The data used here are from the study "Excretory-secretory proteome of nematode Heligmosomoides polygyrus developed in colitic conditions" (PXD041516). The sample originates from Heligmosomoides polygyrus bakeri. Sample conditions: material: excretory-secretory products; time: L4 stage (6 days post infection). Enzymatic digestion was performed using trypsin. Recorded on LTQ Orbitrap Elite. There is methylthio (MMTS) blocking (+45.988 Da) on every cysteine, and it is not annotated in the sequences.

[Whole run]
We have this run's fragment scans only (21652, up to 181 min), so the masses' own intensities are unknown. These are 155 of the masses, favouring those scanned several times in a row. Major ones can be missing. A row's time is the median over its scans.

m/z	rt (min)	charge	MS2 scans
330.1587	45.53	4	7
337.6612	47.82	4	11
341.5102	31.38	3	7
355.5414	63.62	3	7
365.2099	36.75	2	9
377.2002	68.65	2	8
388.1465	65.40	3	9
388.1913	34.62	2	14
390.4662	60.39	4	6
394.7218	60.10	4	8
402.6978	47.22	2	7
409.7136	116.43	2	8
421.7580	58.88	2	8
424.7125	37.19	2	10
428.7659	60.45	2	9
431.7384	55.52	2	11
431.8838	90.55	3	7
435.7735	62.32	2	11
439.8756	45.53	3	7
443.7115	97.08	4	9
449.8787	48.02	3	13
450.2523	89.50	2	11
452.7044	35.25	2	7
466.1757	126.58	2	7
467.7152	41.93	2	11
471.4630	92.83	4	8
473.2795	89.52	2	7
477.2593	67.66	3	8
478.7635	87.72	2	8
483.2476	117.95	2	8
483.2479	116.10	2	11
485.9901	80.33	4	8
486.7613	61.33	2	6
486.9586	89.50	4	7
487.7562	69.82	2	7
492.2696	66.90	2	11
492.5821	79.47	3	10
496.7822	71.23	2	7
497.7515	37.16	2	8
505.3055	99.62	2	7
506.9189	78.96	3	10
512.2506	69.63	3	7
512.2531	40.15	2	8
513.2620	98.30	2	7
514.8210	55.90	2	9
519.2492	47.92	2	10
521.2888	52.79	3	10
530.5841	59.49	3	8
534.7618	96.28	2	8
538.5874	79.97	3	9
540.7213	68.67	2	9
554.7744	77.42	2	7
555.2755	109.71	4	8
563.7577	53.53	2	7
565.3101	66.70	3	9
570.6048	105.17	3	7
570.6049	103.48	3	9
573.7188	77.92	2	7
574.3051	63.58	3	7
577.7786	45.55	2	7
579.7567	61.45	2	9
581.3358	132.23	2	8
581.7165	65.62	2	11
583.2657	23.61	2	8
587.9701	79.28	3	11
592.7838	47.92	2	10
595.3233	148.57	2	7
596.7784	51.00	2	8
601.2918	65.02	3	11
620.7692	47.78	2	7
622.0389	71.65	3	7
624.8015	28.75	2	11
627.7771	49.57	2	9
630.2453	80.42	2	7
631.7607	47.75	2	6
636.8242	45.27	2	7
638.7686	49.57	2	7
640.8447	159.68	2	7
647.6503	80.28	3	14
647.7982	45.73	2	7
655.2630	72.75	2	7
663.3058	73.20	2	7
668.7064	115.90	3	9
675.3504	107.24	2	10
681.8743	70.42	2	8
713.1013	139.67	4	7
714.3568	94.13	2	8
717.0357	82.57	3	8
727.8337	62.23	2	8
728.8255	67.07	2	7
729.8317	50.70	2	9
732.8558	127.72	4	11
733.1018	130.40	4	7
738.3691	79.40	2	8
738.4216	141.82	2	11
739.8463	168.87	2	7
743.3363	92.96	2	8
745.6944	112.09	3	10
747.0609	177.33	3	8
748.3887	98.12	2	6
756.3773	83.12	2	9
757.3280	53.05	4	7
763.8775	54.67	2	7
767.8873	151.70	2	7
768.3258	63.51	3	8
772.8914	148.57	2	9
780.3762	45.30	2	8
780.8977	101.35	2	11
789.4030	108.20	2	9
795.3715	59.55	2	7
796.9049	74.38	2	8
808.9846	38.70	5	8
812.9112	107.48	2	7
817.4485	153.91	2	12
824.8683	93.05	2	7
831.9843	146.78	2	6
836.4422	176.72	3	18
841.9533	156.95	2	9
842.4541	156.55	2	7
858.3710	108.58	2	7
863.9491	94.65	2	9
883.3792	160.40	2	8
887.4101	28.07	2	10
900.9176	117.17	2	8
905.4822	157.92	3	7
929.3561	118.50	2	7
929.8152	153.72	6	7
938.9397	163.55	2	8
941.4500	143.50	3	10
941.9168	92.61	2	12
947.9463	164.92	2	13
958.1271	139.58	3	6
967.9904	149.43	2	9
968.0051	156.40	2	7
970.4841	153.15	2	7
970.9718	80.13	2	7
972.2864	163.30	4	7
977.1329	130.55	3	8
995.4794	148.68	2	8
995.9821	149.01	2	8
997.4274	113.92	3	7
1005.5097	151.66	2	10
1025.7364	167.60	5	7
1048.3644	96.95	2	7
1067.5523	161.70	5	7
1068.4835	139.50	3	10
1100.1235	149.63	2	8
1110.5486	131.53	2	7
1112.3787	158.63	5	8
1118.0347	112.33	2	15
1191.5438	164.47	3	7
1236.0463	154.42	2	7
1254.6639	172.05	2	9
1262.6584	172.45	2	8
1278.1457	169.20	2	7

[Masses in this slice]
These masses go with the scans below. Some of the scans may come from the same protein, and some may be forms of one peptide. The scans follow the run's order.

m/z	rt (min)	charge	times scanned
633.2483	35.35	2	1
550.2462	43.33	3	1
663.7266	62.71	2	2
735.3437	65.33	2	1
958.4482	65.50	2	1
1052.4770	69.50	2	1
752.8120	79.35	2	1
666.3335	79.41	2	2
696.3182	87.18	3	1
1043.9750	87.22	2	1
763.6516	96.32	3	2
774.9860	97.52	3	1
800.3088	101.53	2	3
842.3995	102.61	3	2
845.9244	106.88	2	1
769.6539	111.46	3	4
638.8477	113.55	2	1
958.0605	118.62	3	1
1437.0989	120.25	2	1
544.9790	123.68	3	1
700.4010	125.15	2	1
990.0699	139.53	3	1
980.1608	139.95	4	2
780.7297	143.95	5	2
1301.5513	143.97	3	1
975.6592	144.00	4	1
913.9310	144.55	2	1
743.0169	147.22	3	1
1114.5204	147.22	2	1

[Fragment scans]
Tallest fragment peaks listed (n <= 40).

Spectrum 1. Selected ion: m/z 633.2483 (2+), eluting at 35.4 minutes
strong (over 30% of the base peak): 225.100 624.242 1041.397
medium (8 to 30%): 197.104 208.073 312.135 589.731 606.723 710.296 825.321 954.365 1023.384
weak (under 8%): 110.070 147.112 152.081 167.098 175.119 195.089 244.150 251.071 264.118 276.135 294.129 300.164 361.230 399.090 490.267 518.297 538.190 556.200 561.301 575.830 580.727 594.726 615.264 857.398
Fragment assignments:
110.070  imm H
175.119  y1
197.104  a2
225.100  b2
312.135  b3
490.267  y4
538.190  b5-18
556.200  b5
561.301  y5
580.727  y10-18^2
589.731  y10^2
624.242  p-18^2
710.296  y6
825.321  y7
954.365  y8
1023.384  y9-18
1041.397  y9
Top candidate: SHSEDCAESVR (confidence 99%)
Protein: Serine protease K12H4.7 (HPBE_LOCUS12226, A0A3P8CTT8)

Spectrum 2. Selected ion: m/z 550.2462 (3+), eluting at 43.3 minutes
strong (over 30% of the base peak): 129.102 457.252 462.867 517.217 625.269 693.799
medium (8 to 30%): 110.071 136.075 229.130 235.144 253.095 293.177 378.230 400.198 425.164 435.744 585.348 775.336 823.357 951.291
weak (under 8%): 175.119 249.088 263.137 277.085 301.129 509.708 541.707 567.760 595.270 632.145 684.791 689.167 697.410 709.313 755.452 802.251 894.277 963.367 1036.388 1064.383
Fragment assignments:
110.071  imm H
136.075  imm Y
175.119  y1
229.130  y4^2
235.144  a2
253.095  int HD
263.137  b2
293.177  y5^2
301.129  int YH
378.230  y7^2
400.198  b3
435.744  y8^2
457.252  y4
462.867  y12^3
567.760  y10^2
585.348  y5
625.269  y11^2
684.791  y12-18^2
693.799  y12^2
755.452  y7
775.336  y13^2
894.277  b7
951.291  b8
1036.388  a9
1064.383  b9
Top candidate: VYHDCDDGIKPGQR (confidence 99%)
Protein: Transthyretin-like family protein (HPBE_LOCUS19163, A0A183GAT9)

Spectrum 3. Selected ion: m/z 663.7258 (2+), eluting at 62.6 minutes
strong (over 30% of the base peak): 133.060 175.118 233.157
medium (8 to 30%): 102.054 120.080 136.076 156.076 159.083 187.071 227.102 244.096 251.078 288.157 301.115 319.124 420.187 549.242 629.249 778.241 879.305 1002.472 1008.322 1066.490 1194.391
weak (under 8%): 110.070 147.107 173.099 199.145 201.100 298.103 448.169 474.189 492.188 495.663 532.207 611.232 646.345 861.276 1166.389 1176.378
Fragment assignments:
102.054  imm E
133.060  y1
136.076  imm Y
187.071  int EG
244.096  y2-18
301.115  y3-18
319.124  y3
448.169  y4
495.663  b8-18^2
611.232  b5-18
629.249  b5
778.241  b6
861.276  y7
1008.322  b8
1176.378  b10-18
1194.391  b10
Top candidate: KTCSYCTEGEN (confidence 99%)
Protein: ShKT domain-containing protein (HPBE_LOCUS17348, A0A183G6L3)

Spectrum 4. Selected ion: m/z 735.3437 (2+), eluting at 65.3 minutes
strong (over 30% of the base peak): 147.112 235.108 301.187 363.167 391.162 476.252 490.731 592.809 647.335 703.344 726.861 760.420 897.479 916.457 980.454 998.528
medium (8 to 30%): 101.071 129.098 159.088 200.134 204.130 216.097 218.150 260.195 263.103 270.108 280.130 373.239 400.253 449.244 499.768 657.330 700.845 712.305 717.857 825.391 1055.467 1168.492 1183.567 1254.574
Fragment assignments:
147.112  y1
235.108  b2
301.187  y3
998.528  y9-64
1168.492  b10
Top candidate: YADGRPVM(+15.99)CLPGK via the M+1 peak (confidence 30%); or something unlisted (confidence 70%)
Protein: Kunitz/Bovine pancreatic trypsin inhibitor domain protein (HPBE_LOCUS11026, A0A183FSR8), if the peptide is right

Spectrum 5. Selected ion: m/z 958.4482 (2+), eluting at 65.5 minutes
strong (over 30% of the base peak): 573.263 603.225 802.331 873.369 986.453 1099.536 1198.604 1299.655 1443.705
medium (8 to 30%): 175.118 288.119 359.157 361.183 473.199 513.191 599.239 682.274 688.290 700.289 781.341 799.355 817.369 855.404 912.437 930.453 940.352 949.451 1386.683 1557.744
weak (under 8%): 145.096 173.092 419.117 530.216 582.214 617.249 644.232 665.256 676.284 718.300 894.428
Fragment assignments:
145.096  a2
173.092  b2
175.118  y1
288.119  b3
359.157  b4
361.183  y3
473.199  b5
513.191  b6-17
530.216  b6
573.263  y5
599.239  b7-18
617.249  b7
688.290  y6
700.289  b8-18
718.300  b8
799.355  b9-18
802.331  y7
817.369  b9
873.369  y8
912.437  b10-18
930.453  b10
949.451  p-18^2
986.453  y9
1099.536  y10
1198.604  y11
1299.655  y12
1386.683  y13
1443.705  y14
1557.744  y15
Top candidate: TADANGSTVILANDPDADR (confidence 90%)
Protein: PGM_PMM_III domain-containing protein (HPBE_LOCUS1529, A0A183F5T6)

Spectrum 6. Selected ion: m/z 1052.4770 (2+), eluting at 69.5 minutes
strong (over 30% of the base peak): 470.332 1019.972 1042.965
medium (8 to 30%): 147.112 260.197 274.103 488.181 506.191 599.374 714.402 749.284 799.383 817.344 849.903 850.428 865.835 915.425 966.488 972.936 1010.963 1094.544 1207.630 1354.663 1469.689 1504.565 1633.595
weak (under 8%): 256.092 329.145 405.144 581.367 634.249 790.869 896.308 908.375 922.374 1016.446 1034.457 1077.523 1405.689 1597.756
Fragment assignments:
147.112  y1
256.092  b3-18
260.197  y2
274.103  b3
405.144  b4
470.332  y4
488.181  b5-18
506.191  b5
581.367  y5-18
599.374  y5
634.249  b6
714.402  y6
749.284  b7
790.869  y13-17^2
799.383  y13^2
849.903  y14^2
865.835  b15^2
896.308  b8
915.425  y15^2
922.374  b16^2
966.488  y8
972.936  y16^2
1016.446  y17^2
1019.972  p-64^2
1042.965  p-18^2
1077.523  y9-17
1094.544  y9
1207.630  y10
1354.663  y11
1405.689  y12-64
1469.689  y12
1504.565  b13
1597.756  y13
1633.595  b14
Top candidate: ASDMTQDM(+15.99)IQDHDEPILK via the M+1 peak (confidence 99%)
Protein: Nucleosome assembly protein 1-like 1 (HPBE_LOCUS6698, A0A183FIH4)

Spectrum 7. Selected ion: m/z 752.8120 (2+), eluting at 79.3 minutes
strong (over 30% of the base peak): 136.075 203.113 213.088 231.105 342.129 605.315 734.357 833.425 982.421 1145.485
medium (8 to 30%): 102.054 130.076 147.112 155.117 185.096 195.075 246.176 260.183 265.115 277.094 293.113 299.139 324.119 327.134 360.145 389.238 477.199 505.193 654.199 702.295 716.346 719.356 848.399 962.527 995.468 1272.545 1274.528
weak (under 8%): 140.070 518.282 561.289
Fragment assignments:
102.054  a1
136.075  imm Y
147.112  y1
213.088  b2-18
293.113  int EY
342.129  b3-18
389.238  y3
505.193  b4-18
518.282  y4
605.315  y5
716.346  y6-18
734.357  y6
833.425  y7
982.421  y8
1145.485  y9
1274.528  y10
Top candidate: ETEYCVESEELK (confidence 99%)
Protein: TIL domain-containing protein (HPBE_LOCUS16183, A0A183G3Z2)
Apparently also in the isolation window: VMEM(+15.99)FESAAEDVK, 2+, precursor 751.33. Ions: y5 561.289, y7 719.356, y8 848.399, y9 995.468

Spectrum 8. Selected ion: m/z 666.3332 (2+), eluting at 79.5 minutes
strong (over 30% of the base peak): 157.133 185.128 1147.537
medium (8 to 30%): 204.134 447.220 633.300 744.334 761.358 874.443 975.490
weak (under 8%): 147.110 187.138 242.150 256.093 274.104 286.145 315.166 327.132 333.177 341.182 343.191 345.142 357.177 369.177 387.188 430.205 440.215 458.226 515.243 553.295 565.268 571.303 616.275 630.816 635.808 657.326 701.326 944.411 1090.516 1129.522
Fragment assignments:
147.110  y1
157.133  a2
185.128  b2
204.134  y2
242.150  b3
256.093  int GDT-18
274.104  int GDT
315.166  y3-18
333.177  y3
357.177  b4
387.188  int IGDT
440.215  b5-18
447.220  y4
458.226  b5
553.295  b6-18
565.268  y10-18^2
571.303  b6
616.275  y5-17
630.816  y11^2
633.300  y5
657.326  p-18^2
744.334  y6-17
761.358  y6
874.443  y7
975.490  y8
1090.516  y9
1129.522  y10-18
1147.537  y10
Top candidate: AIGDTIQWNEGK (confidence 99%)
Protein: Nucleosome assembly protein 1-like 1 (HPBE_LOCUS6698, A0A183FIH4)

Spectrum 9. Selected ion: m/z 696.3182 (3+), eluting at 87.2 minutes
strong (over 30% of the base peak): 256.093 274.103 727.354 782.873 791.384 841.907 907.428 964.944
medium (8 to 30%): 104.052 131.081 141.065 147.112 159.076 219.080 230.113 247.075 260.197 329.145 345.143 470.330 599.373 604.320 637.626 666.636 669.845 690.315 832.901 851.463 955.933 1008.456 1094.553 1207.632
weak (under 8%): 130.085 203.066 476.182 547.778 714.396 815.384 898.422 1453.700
Fragment assignments:
104.052  imm M
130.085  y1-17
131.081  a2
141.065  b2-18
147.112  y1
159.076  b2
203.066  int SD
219.080  int DM-28
230.113  int TQ
247.075  int DM
256.093  b3-18
260.197  y2
274.103  b3
345.143  int TQD
470.330  y4
476.182  int DMTQ
547.778  y9^2
599.373  y5
604.320  y10^2
669.845  y11^2
690.315  p-18^3
727.354  y12^2
782.873  y13-17^2
791.384  y13^2
832.901  y14-18^2
841.907  y14^2
851.463  y7
898.422  y15-18^2
907.428  y15^2
955.933  y16-18^2
964.944  y16^2
1008.456  y17^2
1094.553  y9
1207.632  y10
1453.700  y12
Top candidate: ASDMTQDMIQDHDEPILK (confidence 99%)
Protein: Nucleosome assembly protein 1-like 1 (HPBE_LOCUS6698, A0A183FIH4)

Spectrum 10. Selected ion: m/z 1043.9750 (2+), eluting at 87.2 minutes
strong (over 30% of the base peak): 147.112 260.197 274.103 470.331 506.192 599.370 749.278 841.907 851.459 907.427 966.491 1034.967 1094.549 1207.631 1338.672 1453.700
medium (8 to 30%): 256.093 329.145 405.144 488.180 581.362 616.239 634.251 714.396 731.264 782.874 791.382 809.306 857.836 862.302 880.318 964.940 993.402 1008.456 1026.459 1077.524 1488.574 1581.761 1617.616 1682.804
The same neutral mass as scan 9, in a different charge state and at about the same time. Shared peaks include scan 9's y9, y10, y12, y13^2, y14^2, y15^2, y16^2 and y17^2.
Fragment assignments:
147.112  y1
256.093  b3-18
260.197  y2
274.103  b3
405.144  b4
470.331  y4
488.180  b5-18
506.192  b5
581.362  y5-18
599.370  y5
616.239  b6-18
634.251  b6
714.396  y6
731.264  b7-18
749.278  b7
782.874  y13-17^2
791.382  y13^2
809.306  b14^2
841.907  y14^2
851.459  y7
857.836  b15^2
862.302  b8-18
880.318  b8
907.427  y15^2
964.940  y16^2
966.491  y8
993.402  b9
1008.456  y17^2
1034.967  p-18^2
1077.524  y9-17
1094.549  y9
1207.631  y10
1338.672  y11
1453.700  y12
1488.574  b13
1581.761  y13
1617.616  b14
1682.804  y14
Top candidate: ASDMTQDMIQDHDEPILK (confidence 99%)
Protein: Nucleosome assembly protein 1-like 1 (HPBE_LOCUS6698, A0A183FIH4)

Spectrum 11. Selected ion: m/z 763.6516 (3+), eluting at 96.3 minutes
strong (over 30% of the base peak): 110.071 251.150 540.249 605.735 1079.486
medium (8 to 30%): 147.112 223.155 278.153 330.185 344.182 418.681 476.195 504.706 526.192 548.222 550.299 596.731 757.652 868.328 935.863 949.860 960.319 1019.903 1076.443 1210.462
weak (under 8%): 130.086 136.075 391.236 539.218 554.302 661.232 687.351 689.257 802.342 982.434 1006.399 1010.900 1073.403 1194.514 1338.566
Fragment assignments:
110.071  imm H
130.086  y1-17
147.112  y1
223.155  a2
251.150  b2
278.153  y2
391.236  y3
757.652  p-18^3
949.860  b16^2
1006.399  b17^2
1010.900  y17-18^2
1019.903  y17^2
1076.443  y18^2
Top candidate: HLEN(-17.03)GRCDSEDPDWQSLMK (confidence 25%); or HLENGRCDSEDPDWQ(-17.03)SLMK (confidence 10%); or something unlisted (confidence 65%)
Localization is not certain.
Protein: ShKT domain-containing protein (HPBE_LOCUS17348, A0A183G6L3), if the peptide is right

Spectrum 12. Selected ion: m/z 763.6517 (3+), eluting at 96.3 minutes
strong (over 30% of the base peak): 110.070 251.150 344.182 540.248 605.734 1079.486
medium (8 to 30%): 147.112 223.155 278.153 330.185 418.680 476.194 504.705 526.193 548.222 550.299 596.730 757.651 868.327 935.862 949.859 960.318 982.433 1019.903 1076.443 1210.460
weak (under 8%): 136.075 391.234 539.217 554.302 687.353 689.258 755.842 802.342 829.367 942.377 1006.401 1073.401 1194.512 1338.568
Fragment assignments:
110.070  imm H
147.112  y1
223.155  a2
251.150  b2
278.153  y2
391.234  y3
757.651  p-18^3
949.859  b16^2
1006.401  b17^2
1019.903  y17^2
1076.443  y18^2
Top candidate: HLEN(-17.03)GRCDSEDPDWQSLMK (confidence 25%); or HLENGRCDSEDPDWQ(-17.03)SLMK (confidence 10%); or something unlisted (confidence 65%)
Localization is not certain.
Protein: ShKT domain-containing protein (HPBE_LOCUS17348, A0A183G6L3), if the peptide is right

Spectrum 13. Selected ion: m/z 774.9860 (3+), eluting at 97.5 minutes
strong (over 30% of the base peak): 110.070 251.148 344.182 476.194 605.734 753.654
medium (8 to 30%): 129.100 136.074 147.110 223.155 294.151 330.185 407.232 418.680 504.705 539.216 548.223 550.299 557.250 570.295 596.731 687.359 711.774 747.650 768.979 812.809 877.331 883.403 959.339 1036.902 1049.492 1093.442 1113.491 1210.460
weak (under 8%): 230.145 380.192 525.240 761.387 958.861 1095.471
Fragment assignments:
110.070  imm H
129.100  y1-18
147.110  y1
223.155  a2
251.148  b2
294.151  y2
380.192  b3
407.232  y3
753.654  p-64^3
768.979  p-18^3
958.861  b16^2
1036.902  y17^2
1093.442  y18^2
Top candidate: HLEN(+0.98)GRCDSEDPDWQSLM(+15.99)K (confidence 45%); or HLENGRCDSEDPDWQ(+0.98)SLM(+15.99)K (confidence 10%); or something unlisted (confidence 45%)
Localization is not certain.
Protein: ShKT domain-containing protein (HPBE_LOCUS17348, A0A183G6L3), if the peptide is right

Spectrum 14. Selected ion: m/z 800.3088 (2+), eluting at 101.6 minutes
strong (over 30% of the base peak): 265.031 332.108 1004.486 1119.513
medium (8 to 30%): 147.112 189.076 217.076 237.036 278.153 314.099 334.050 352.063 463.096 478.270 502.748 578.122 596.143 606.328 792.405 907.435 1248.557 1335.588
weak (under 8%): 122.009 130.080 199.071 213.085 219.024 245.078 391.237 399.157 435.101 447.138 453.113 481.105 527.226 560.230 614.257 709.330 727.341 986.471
Fragment assignments:
122.009  a1
147.112  y1
213.085  int DP
237.036  a2
245.078  int ED
265.031  b2
278.153  y2
314.099  int DSE-18
332.108  int DSE
334.050  b3-18
352.063  b3
391.237  y3
447.138  int DSED
453.113  a4
463.096  b4-18
478.270  y4
481.105  b4
502.748  y8^2
527.226  int PDWQ
578.122  b5-18
606.328  y5
614.257  int PDWQS
727.341  int PDWQSL
792.405  y6
907.435  y7
986.471  y8-18
1004.486  y8
1119.513  y9
1248.557  y10
1335.588  y11
Top candidate: CDSEDPDWQSLMK (confidence 99%)
Protein: ShKT domain-containing protein (HPBE_LOCUS17348, A0A183G6L3)

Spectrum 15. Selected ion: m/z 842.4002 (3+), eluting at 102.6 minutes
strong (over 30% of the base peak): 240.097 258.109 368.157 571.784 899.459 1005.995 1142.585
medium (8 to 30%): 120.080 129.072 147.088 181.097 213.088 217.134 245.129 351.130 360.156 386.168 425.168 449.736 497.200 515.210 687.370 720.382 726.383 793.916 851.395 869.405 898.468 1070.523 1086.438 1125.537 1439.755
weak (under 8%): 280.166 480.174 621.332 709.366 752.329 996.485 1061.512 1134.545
Fragment assignments:
120.080  imm F
213.088  int PD
217.134  int FP-28
240.097  b2-18
245.129  int FP
258.109  b2
360.156  int PDF
368.157  b3-18
386.168  b3
425.168  int PDPD
449.736  y8^2
497.200  b4-18
515.210  b4
621.332  y11^2
687.370  y6
720.382  y13^2
793.916  y14^2
898.468  y8
1005.995  y18^2
1061.512  y19-18^2
1070.523  y19^2
1086.438  b9
1134.545  y20^2
1142.585  y10
1439.755  y13
Top candidate: EQQEPDPDFPTVPFPNPEEGKK (confidence 90%)
Protein: PGM_PMM_III domain-containing protein (HPBE_LOCUS1529, A0A183F5T6)

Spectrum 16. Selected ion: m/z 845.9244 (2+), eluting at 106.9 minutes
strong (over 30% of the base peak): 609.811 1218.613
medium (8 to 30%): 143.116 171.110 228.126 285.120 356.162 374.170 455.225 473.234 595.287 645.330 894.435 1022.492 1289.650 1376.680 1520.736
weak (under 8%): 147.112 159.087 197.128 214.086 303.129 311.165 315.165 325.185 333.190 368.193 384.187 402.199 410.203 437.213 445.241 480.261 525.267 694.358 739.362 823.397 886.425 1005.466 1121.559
Fragment assignments:
143.116  a2
147.112  y1
171.110  b2
197.128  int PV
303.129  int GSSA
315.165  b4
325.185  int PVQ
333.190  y2
384.187  b5-18
402.199  b5
445.241  a6
455.225  b6-18
473.234  b6
480.261  y3
525.267  int PVQAE
595.287  y4
609.811  y10^2
645.330  y11^2
694.358  y5
823.397  y6
894.435  y7
1005.466  y8-17
1022.492  y8
1121.559  y9
1218.613  y10
1289.650  y11
1376.680  y12
1520.736  y14
Top candidate: AVGSSAPVQAEVDFWK (confidence 99%)
Protein: Serine protease K12H4.7 (HPBE_LOCUS12226, A0A3P8CTT8)

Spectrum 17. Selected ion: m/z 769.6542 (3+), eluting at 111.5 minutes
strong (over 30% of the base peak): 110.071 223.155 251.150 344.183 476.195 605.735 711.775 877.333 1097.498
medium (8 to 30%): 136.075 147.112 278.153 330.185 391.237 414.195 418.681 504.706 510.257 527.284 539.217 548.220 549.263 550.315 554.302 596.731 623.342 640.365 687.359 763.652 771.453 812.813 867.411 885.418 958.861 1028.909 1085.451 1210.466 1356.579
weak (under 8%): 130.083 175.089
Against scan 14, this peptide measures about 707.34 Da heavier. Recurring here: that scan's y1, y2 and y3.
Fragment assignments:
110.071  imm H
147.112  y1
223.155  a2
251.150  b2
278.153  y2
391.237  y3
763.652  p-18^3
958.861  b16^2
1028.909  y17^2
1085.451  y18^2
Top candidate: HLEN(+0.98)GRCDSEDPDWQSLMK (confidence 50%); or HLENGRCDSEDPDWQ(+0.98)SLMK (confidence 10%); or something unlisted (confidence 40%)
Localization is not certain.
Protein: ShKT domain-containing protein (HPBE_LOCUS17348, A0A183G6L3), if the peptide is right

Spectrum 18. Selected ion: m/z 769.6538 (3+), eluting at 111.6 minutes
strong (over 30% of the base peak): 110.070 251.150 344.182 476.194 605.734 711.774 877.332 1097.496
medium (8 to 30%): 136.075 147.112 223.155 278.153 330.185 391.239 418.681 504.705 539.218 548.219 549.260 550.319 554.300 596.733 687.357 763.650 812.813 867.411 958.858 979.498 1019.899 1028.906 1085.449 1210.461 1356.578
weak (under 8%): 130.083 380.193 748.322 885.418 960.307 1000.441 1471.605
Relative to scan 14, this peptide measures about 707.34 Da heavier. Shared peaks include that scan's y1, y2 and y3.
Fragment assignments:
110.070  imm H
147.112  y1
223.155  a2
251.150  b2
278.153  y2
380.193  b3
391.239  y3
763.650  p-18^3
958.858  b16^2
1019.899  y17-18^2
1028.906  y17^2
1085.449  y18^2
Top candidate: HLEN(+0.98)GRCDSEDPDWQSLMK (confidence 55%); or HLENGRCDSEDPDWQ(+0.98)SLMK (confidence 15%); or something unlisted (confidence 30%)
Localization is not certain.
Protein: ShKT domain-containing protein (HPBE_LOCUS17348, A0A183G6L3), if the peptide is right

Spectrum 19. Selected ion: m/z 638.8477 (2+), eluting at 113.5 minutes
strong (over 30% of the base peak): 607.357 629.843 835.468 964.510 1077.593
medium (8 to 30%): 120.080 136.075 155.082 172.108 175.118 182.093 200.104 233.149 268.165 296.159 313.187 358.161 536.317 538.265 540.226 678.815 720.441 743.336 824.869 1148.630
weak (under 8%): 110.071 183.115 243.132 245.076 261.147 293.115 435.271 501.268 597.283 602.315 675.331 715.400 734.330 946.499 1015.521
Fragment assignments:
120.080  imm F
172.108  a2
175.118  y1
182.093  b2-18
200.104  b2
243.132  int IE
245.076  int ED
296.159  b3-17
313.187  b3
358.161  int IED
435.271  y3
536.317  y4
540.226  b5-17
607.357  y5
629.843  p-18^2
720.441  y6
835.468  y7
946.499  y8-18
964.510  y8
1077.593  y9
1148.630  y10
Top candidate: QAIEDIATFIR (confidence 99%)
Protein: Serine protease K12H4.7 (HPBE_LOCUS12226, A0A3P8CTT8)

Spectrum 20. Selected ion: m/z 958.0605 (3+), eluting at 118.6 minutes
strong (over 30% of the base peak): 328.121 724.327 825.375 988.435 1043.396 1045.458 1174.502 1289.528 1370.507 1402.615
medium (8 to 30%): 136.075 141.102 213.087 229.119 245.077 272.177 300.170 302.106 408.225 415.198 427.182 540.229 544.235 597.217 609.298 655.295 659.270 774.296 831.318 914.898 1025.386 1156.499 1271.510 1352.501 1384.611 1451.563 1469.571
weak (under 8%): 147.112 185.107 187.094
Fragment assignments:
136.075  imm Y
147.112  y1
213.087  int PD
229.119  int LD
245.077  int DE
272.177  a2
300.170  b2
408.225  y4
415.198  b3
427.182  int PDDV
609.298  y6
655.295  int PDDVLD
659.270  b5
724.327  y7
774.296  b6
825.375  y8
831.318  b7
914.898  y17^2
988.435  y9
1025.386  b9-18
1043.396  b9
1045.458  y10
1156.499  y11-18
1174.502  y11
1271.510  y12-18
1289.528  y12
1352.501  b12-18
1370.507  b12
1384.611  y13-18
1402.615  y13
1451.563  b13-18
1469.571  b13
Top candidate: LWDEDDGPDPDDVLDEGYTDSNGGFK via the M+1 peak (confidence 99%)
Protein: Transthyretin-like family protein (HPBE_LOCUS19163, A0A183GAT9)

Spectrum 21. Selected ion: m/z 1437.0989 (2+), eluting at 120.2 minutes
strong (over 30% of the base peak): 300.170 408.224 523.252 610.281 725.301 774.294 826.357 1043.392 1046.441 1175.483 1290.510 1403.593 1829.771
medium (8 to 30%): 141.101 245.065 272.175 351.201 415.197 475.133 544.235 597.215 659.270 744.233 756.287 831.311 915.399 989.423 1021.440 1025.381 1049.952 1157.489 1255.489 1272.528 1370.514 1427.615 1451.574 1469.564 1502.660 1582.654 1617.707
Fragment assignments:
272.175  a2
300.170  b2
351.201  y3
408.224  y4
415.197  b3
475.133  int DEDD
523.252  y5
544.235  b4
610.281  y6
659.270  b5
725.301  y7
756.287  b6-18
774.294  b6
826.357  y8
831.311  b7
915.399  y17^2
989.423  y9
1021.440  y19^2
1025.381  b9-18
1043.392  b9
1046.441  y10
1175.483  y11
1290.510  y12
1370.514  b12
1403.593  y13
1451.574  b13-18
1469.564  b13
1502.660  y14
1582.654  b14
1617.707  y15
1829.771  y17
Top candidate: LWDEDDGPDPDDVLDEGYTDSN(+0.98)GGFK via the M+1 peak (confidence 90%)
Protein: Transthyretin-like family protein (HPBE_LOCUS19163, A0A183GAT9)

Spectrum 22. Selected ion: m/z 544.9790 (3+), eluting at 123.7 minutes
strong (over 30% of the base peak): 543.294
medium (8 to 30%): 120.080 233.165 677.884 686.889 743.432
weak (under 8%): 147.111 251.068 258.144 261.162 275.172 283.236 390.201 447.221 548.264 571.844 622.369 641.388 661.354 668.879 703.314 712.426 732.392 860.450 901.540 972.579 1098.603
Fragment assignments: no ion series assigned
Top candidate: unidentified

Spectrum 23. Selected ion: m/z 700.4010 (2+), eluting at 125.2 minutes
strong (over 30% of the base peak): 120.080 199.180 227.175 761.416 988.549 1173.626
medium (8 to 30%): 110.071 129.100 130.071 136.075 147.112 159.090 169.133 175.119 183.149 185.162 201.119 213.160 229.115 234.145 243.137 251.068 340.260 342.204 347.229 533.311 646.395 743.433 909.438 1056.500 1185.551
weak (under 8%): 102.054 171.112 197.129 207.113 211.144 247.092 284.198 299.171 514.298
Fragment assignments:
147.112  y1
159.090  imm W
171.112  int IG
199.180  a2
227.175  b2
234.145  y2
284.198  b3
299.171  int IGQ
342.204  int IDL
347.229  y3
533.311  y4
646.395  y5
761.416  y6
988.549  y8
1173.626  y10
Top candidate: LIGQNIDLWLSK (confidence 99%)
Protein: a variant or close relative of Serine protease K12H4.7 (HPBE_LOCUS12226, A0A3P8CTT8)

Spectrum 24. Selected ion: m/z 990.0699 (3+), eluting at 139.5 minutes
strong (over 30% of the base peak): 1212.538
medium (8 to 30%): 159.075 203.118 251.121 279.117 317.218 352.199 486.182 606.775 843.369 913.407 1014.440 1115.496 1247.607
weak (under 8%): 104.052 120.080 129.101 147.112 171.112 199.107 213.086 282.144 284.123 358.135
Fragment assignments:
104.052  imm M
120.080  imm F
129.101  y1-18
147.112  y1
171.112  int GL
199.107  int PT
213.086  int PD
251.121  a2
279.117  b2
284.123  int PDA
317.218  y3
358.135  int NNE
486.182  int PDASD
606.775  y12^2
913.407  y9
1014.440  y10
1115.496  y11
1212.538  y12
Top candidate: FMCPDASDPLMGSNNEPTTCGAGFDGLK via the M+1 peak (confidence 85%); or something unlisted (confidence 15%)
Protein: Kunitz/Bovine pancreatic trypsin inhibitor domain protein (HPBE_LOCUS11026, A0A183FSR8)

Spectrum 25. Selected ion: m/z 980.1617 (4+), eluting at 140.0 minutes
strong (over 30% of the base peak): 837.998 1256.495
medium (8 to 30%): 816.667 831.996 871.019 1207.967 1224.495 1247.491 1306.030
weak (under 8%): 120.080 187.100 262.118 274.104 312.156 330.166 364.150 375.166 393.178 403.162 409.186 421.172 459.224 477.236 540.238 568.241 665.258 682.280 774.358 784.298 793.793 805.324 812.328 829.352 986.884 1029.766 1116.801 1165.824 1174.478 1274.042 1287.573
Fragment assignments:
120.080  imm F
262.118  int FN
274.104  b3
312.156  int DTI-18
330.166  int DTI
364.150  int FDT
393.178  a4
403.162  b4-18
409.186  int FFN
421.172  b4
477.236  int FDTI
568.241  b5
665.258  b6-17
682.280  b6
774.358  y6
812.328  b7-17
829.352  b7
837.998  y21^3
871.019  y22^3
986.884  y16^2
1029.766  y26^3
1116.801  y28^3
1165.824  y29^3
1174.478  b10-18
1207.967  y20^2
1224.495  y21-64^2
1247.491  y21-18^2
1256.495  y21^2
1287.573  b11-18
1306.030  y22^2
Top candidate: ADSFFNFFDTIVPPTEDHKNEDDDDDDSHDLM(+15.99)R via the M+2 peak (confidence 85%); or something unlisted (confidence 15%)
Protein: Nucleosome assembly protein 1-like 1 (HPBE_LOCUS6698, A0A183FIH4)

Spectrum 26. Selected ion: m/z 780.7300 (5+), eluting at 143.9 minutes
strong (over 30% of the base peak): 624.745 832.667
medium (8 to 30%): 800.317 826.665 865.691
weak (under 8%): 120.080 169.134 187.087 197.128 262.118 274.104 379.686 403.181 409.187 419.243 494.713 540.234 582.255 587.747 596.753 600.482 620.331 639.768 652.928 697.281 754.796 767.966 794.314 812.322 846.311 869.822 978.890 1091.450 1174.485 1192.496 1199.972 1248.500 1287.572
Fragment assignments:
120.080  imm F
169.134  int VP-28
197.128  int VP
262.118  int FN
274.104  b3
379.686  y6^2
409.187  int FFN
419.243  y3
494.713  y8^2
540.234  int PPTED
652.928  y16^3
767.966  y19^3
800.317  y20^3
812.322  b7-17
832.667  y21^3
846.311  y14^2
865.691  y22^3
978.890  y16^2
1091.450  b9
1174.485  b10-18
1192.496  b10
1199.972  y20^2
1248.500  y21^2
1287.572  b11-18
Top candidate: ADSFFNFFDTIVPPTEDHKNEDDDDDDSHDLMR (confidence 90%)
Protein: Nucleosome assembly protein 1-like 1 (HPBE_LOCUS6698, A0A183FIH4)

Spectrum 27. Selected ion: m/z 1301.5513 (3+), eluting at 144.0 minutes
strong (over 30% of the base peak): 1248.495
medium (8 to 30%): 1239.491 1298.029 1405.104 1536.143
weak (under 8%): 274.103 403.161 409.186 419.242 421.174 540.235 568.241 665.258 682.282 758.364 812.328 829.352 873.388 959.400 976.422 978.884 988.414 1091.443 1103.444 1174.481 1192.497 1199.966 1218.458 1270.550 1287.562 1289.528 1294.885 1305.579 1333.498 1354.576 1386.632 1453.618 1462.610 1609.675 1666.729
Fragment assignments:
274.103  b3
403.161  b4-18
409.186  int FFN
419.242  y3
421.174  b4
568.241  b5
665.258  b6-17
682.282  b6
758.364  y6
812.328  b7-17
829.352  b7
873.388  y7
959.400  b8-17
976.422  b8
978.884  y16^2
988.414  y8
1091.443  b9
1103.444  y9
1174.481  b10-18
1192.497  b10
1199.966  y20^2
1218.458  y10
1239.491  y21-18^2
1248.495  y21^2
1287.562  b11-18
1289.528  y22-17^2
1298.029  y22^2
1305.579  b11
1333.498  y11
1354.576  y23^2
1386.632  b12-18
1405.104  y24^2
1453.618  y25-18^2
1462.610  y25^2
1536.143  y26^2
1609.675  y27^2
Top candidate: ADSFFNFFDTIVPPTEDHKNEDDDDDDSHDLMR via the M+3 peak (confidence 99%)
Protein: Nucleosome assembly protein 1-like 1 (HPBE_LOCUS6698, A0A183FIH4)

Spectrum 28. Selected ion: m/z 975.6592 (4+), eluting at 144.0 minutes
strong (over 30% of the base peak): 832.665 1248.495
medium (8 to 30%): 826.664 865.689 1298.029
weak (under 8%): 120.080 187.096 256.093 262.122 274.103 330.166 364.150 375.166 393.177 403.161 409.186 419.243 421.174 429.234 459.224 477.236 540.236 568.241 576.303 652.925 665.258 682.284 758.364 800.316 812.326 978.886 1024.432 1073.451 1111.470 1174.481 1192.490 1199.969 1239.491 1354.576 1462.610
Same neutral mass as scan 26, in a different charge state and at about the same time. Shared peaks include scan 26's y3, y16^2, y16^3, y20^2, y20^3, y21^2, y21^3 and y22^3.
Fragment assignments:
120.080  imm F
256.093  b3-18
274.103  b3
330.166  int DTI
364.150  int FDT
393.177  a4
403.161  b4-18
409.186  int FFN
419.243  y3
421.174  b4
429.234  int DTIV
477.236  int FDTI
568.241  b5
652.925  y16^3
665.258  b6-17
682.284  b6
758.364  y6
800.316  y20^3
812.326  b7-17
832.665  y21^3
865.689  y22^3
978.886  y16^2
1024.432  y26^3
1073.451  y27^3
1111.470  y28^3
1174.481  b10-18
1192.490  b10
1199.969  y20^2
1239.491  y21-18^2
1248.495  y21^2
1298.029  y22^2
1354.576  y23^2
1462.610  y25^2
Top candidate: ADSFFNFFDTIVPPTEDHKNEDDDDDDSHDLMR (confidence 90%)
Protein: Nucleosome assembly protein 1-like 1 (HPBE_LOCUS6698, A0A183FIH4)

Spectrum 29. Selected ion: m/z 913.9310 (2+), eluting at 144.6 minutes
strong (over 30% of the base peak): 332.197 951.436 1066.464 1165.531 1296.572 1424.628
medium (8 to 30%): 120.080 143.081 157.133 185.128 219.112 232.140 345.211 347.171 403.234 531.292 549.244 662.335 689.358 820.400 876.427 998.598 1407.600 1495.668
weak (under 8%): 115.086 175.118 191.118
Fragment assignments:
120.080  imm F
157.133  a2
175.118  y1
185.128  b2
191.118  int AF-28
219.112  int AF
232.140  y2
332.197  b3
347.171  int FAQ
403.234  b4
531.292  b5
662.335  b6
689.358  y6
820.400  y7
876.427  b8
951.436  y8
1066.464  y9
1165.531  y10
1296.572  y11
1407.600  y12-17
1424.628  y12
1495.668  y13
Top candidate: IAFAQMVDMMNTEIGR (confidence 99%)
Protein: Serine protease K12H4.7 (HPBE_LOCUS12226, A0A3P8CTT8)

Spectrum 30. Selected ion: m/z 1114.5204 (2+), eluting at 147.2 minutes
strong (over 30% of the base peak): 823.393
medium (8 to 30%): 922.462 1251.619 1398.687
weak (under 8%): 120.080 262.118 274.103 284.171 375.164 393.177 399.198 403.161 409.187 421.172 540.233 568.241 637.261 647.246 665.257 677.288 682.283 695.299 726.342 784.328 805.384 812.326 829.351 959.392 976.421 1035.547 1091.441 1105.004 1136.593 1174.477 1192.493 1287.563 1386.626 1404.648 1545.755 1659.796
Fragment assignments:
120.080  imm F
262.118  int FN
274.103  b3
284.171  y2
393.177  a4
399.198  y3
403.161  b4-18
409.187  int FFN
421.172  b4
540.233  int PPTED
568.241  b5
665.257  b6-17
677.288  int PPTEDH
682.283  b6
726.342  y6
805.384  y7-18
812.326  b7-17
823.393  y7
829.351  b7
922.462  y8
959.392  b8-17
976.421  b8
1035.547  y9
1091.441  b9
1136.593  y10
1174.477  b10-18
1192.493  b10
1251.619  y11
1287.563  b11-18
1386.626  b12-18
1398.687  y12
1404.648  b12
1545.755  y13
1659.796  y14
Top candidate: ADSFFNFFDTIVPPTEDHK via the M+1 peak (confidence 99%)
Protein: Nucleosome assembly protein 1-like 1 (HPBE_LOCUS6698, A0A183FIH4)

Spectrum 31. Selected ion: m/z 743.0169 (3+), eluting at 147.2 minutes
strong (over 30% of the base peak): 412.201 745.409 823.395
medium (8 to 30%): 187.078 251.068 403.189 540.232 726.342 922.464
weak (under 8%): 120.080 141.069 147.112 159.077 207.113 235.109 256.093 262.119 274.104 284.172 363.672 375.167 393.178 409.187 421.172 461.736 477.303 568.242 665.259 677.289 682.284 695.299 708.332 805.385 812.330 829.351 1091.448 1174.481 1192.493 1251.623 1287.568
Compared with scan 28, this peptide measures about 1672.58 Da lighter. Shared peaks include that scan's b3, b4, b5, b6 and b10. Moved by the same mass, divided by the ion's charge: scan 28's y20^2 to 363.672 (y6^2 here), y21^2 to 412.201 (y7^2 here), y22^2 to 461.736 (y8^2 here).
Fragment assignments:
120.080  imm F
147.112  y1
159.077  a2
207.113  int SF-28
235.109  int SF
256.093  b3-18
262.119  int FN
274.104  b3
284.172  y2
363.672  y6^2
393.178  a4
409.187  int FFN
412.201  y7^2
421.172  b4
461.736  y8^2
540.232  int PPTED
568.242  b5
665.259  b6-17
677.289  int PPTEDH
682.284  b6
708.332  y6-18
726.342  y6
805.385  y7-18
812.330  b7-17
823.395  y7
829.351  b7
922.464  y8
1091.448  b9
1174.481  b10-18
1192.493  b10
1251.623  y11
1287.568  b11-18
Top candidate: ADSFFNFFDTIVPPTEDHK (confidence 98%)
Protein: Nucleosome assembly protein 1-like 1 (HPBE_LOCUS6698, A0A183FIH4)

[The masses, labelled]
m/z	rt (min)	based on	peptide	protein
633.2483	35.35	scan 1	SHSEDCAESVR	Serine protease K12H4.7 (A0A3P8CTT8)
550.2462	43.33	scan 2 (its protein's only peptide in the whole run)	VYHDCDDGIKPGQR	Transthyretin-like family protein (A0A183GAT9) (rests on one peptide)
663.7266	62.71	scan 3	KTCSYCTEGEN	ShKT domain-containing protein (A0A183G6L3)
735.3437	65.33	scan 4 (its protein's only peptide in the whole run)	YADGRPVM(+15.99)CLPGK via the M+1 peak (only a guess)	Kunitz/Bovine pancreatic trypsin inhibitor domain protein (A0A183FSR8), if the peptide is right (rests on one peptide)
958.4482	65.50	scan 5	TADANGSTVILANDPDADR	PGM_PMM_III domain-containing protein (A0A183F5T6)
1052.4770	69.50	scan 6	ASDMTQDM(+15.99)IQDHDEPILK via the M+1 peak	Nucleosome assembly protein 1-like 1 (A0A183FIH4)
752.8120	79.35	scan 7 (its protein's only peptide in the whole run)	ETEYCVESEELK	TIL domain-containing protein (A0A183G3Z2) (rests on one peptide)
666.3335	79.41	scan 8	AIGDTIQWNEGK	Nucleosome assembly protein 1-like 1 (A0A183FIH4)
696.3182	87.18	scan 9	ASDMTQDMIQDHDEPILK	Nucleosome assembly protein 1-like 1 (A0A183FIH4)
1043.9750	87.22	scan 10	ASDMTQDMIQDHDEPILK	Nucleosome assembly protein 1-like 1 (A0A183FIH4)
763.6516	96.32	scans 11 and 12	HLEN(-17.03)GRCDSEDPDWQSLMK (only a guess)	ShKT domain-containing protein (A0A183G6L3), if the peptide is right
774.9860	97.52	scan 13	HLEN(+0.98)GRCDSEDPDWQSLM(+15.99)K (only a guess)	ShKT domain-containing protein (A0A183G6L3), if the peptide is right
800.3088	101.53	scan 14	CDSEDPDWQSLMK	ShKT domain-containing protein (A0A183G6L3)
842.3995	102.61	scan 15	EQQEPDPDFPTVPFPNPEEGKK	PGM_PMM_III domain-containing protein (A0A183F5T6)
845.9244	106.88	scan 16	AVGSSAPVQAEVDFWK	Serine protease K12H4.7 (A0A3P8CTT8)
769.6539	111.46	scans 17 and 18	HLEN(+0.98)GRCDSEDPDWQSLMK (uncertain)	ShKT domain-containing protein (A0A183G6L3), if the peptide is right
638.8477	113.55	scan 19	QAIEDIATFIR	Serine protease K12H4.7 (A0A3P8CTT8)
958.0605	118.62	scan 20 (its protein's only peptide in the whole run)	LWDEDDGPDPDDVLDEGYTDSNGGFK via the M+1 peak	Transthyretin-like family protein (A0A183GAT9) (rests on one peptide)
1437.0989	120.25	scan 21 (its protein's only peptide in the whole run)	LWDEDDGPDPDDVLDEGYTDSN(+0.98)GGFK via the M+1 peak	Transthyretin-like family protein (A0A183GAT9) (rests on one peptide)
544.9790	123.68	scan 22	not assigned	-
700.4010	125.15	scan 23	LIGQNIDLWLSK	a variant or close relative of Serine protease K12H4.7 (A0A3P8CTT8)
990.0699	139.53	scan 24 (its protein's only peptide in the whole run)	FMCPDASDPLMGSNNEPTTCGAGFDGLK via the M+1 peak	Kunitz/Bovine pancreatic trypsin inhibitor domain protein (A0A183FSR8) (rests on one peptide)
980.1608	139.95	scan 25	ADSFFNFFDTIVPPTEDHKNEDDDDDDSHDLM(+15.99)R via the M+2 peak	Nucleosome assembly protein 1-like 1 (A0A183FIH4)
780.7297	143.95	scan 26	ADSFFNFFDTIVPPTEDHKNEDDDDDDSHDLMR	Nucleosome assembly protein 1-like 1 (A0A183FIH4)
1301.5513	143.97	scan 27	ADSFFNFFDTIVPPTEDHKNEDDDDDDSHDLMR via the M+3 peak	Nucleosome assembly protein 1-like 1 (A0A183FIH4)
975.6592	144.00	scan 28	ADSFFNFFDTIVPPTEDHKNEDDDDDDSHDLMR	Nucleosome assembly protein 1-like 1 (A0A183FIH4)
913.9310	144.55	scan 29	IAFAQMVDMMNTEIGR	Serine protease K12H4.7 (A0A3P8CTT8)
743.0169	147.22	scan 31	ADSFFNFFDTIVPPTEDHK	Nucleosome assembly protein 1-like 1 (A0A183FIH4)
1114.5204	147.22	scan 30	ADSFFNFFDTIVPPTEDHK via the M+1 peak	Nucleosome assembly protein 1-like 1 (A0A183FIH4)

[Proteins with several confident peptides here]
- Scans 1, 16, 19, 23 and 29: 5 peptides of Serine protease K12H4.7 (HPBE_LOCUS12226, A0A3P8CTT8) or of its close relatives.
- Scans 2, 20 and 21: 2 peptides of Transthyretin-like family protein (HPBE_LOCUS19163, A0A183GAT9). These scans cover residues 41-66 and 83-96 of its 136 residues.
- Scans 3 and 14: 2 peptides of ShKT domain-containing protein (HPBE_LOCUS17348, A0A183G6L3). These scans cover residues 61-73 and 78-88 of its 88 residues. Scans 11, 12, 13, 17 and 18 may belong here too.
- Scans 5 and 15: 2 peptides of PGM_PMM_III domain-containing protein (HPBE_LOCUS1529, A0A183F5T6). These scans cover residues 59-80 and 88-106 of its 234 residues.
- Scans 6, 8, 9, 10, 25, 26, 27, 28, 30 and 31: 4 peptides of Nucleosome assembly protein 1-like 1 (HPBE_LOCUS6698, A0A183FIH4). These scans cover residues 129-146, 205-216 and 243-275 of its 325 residues.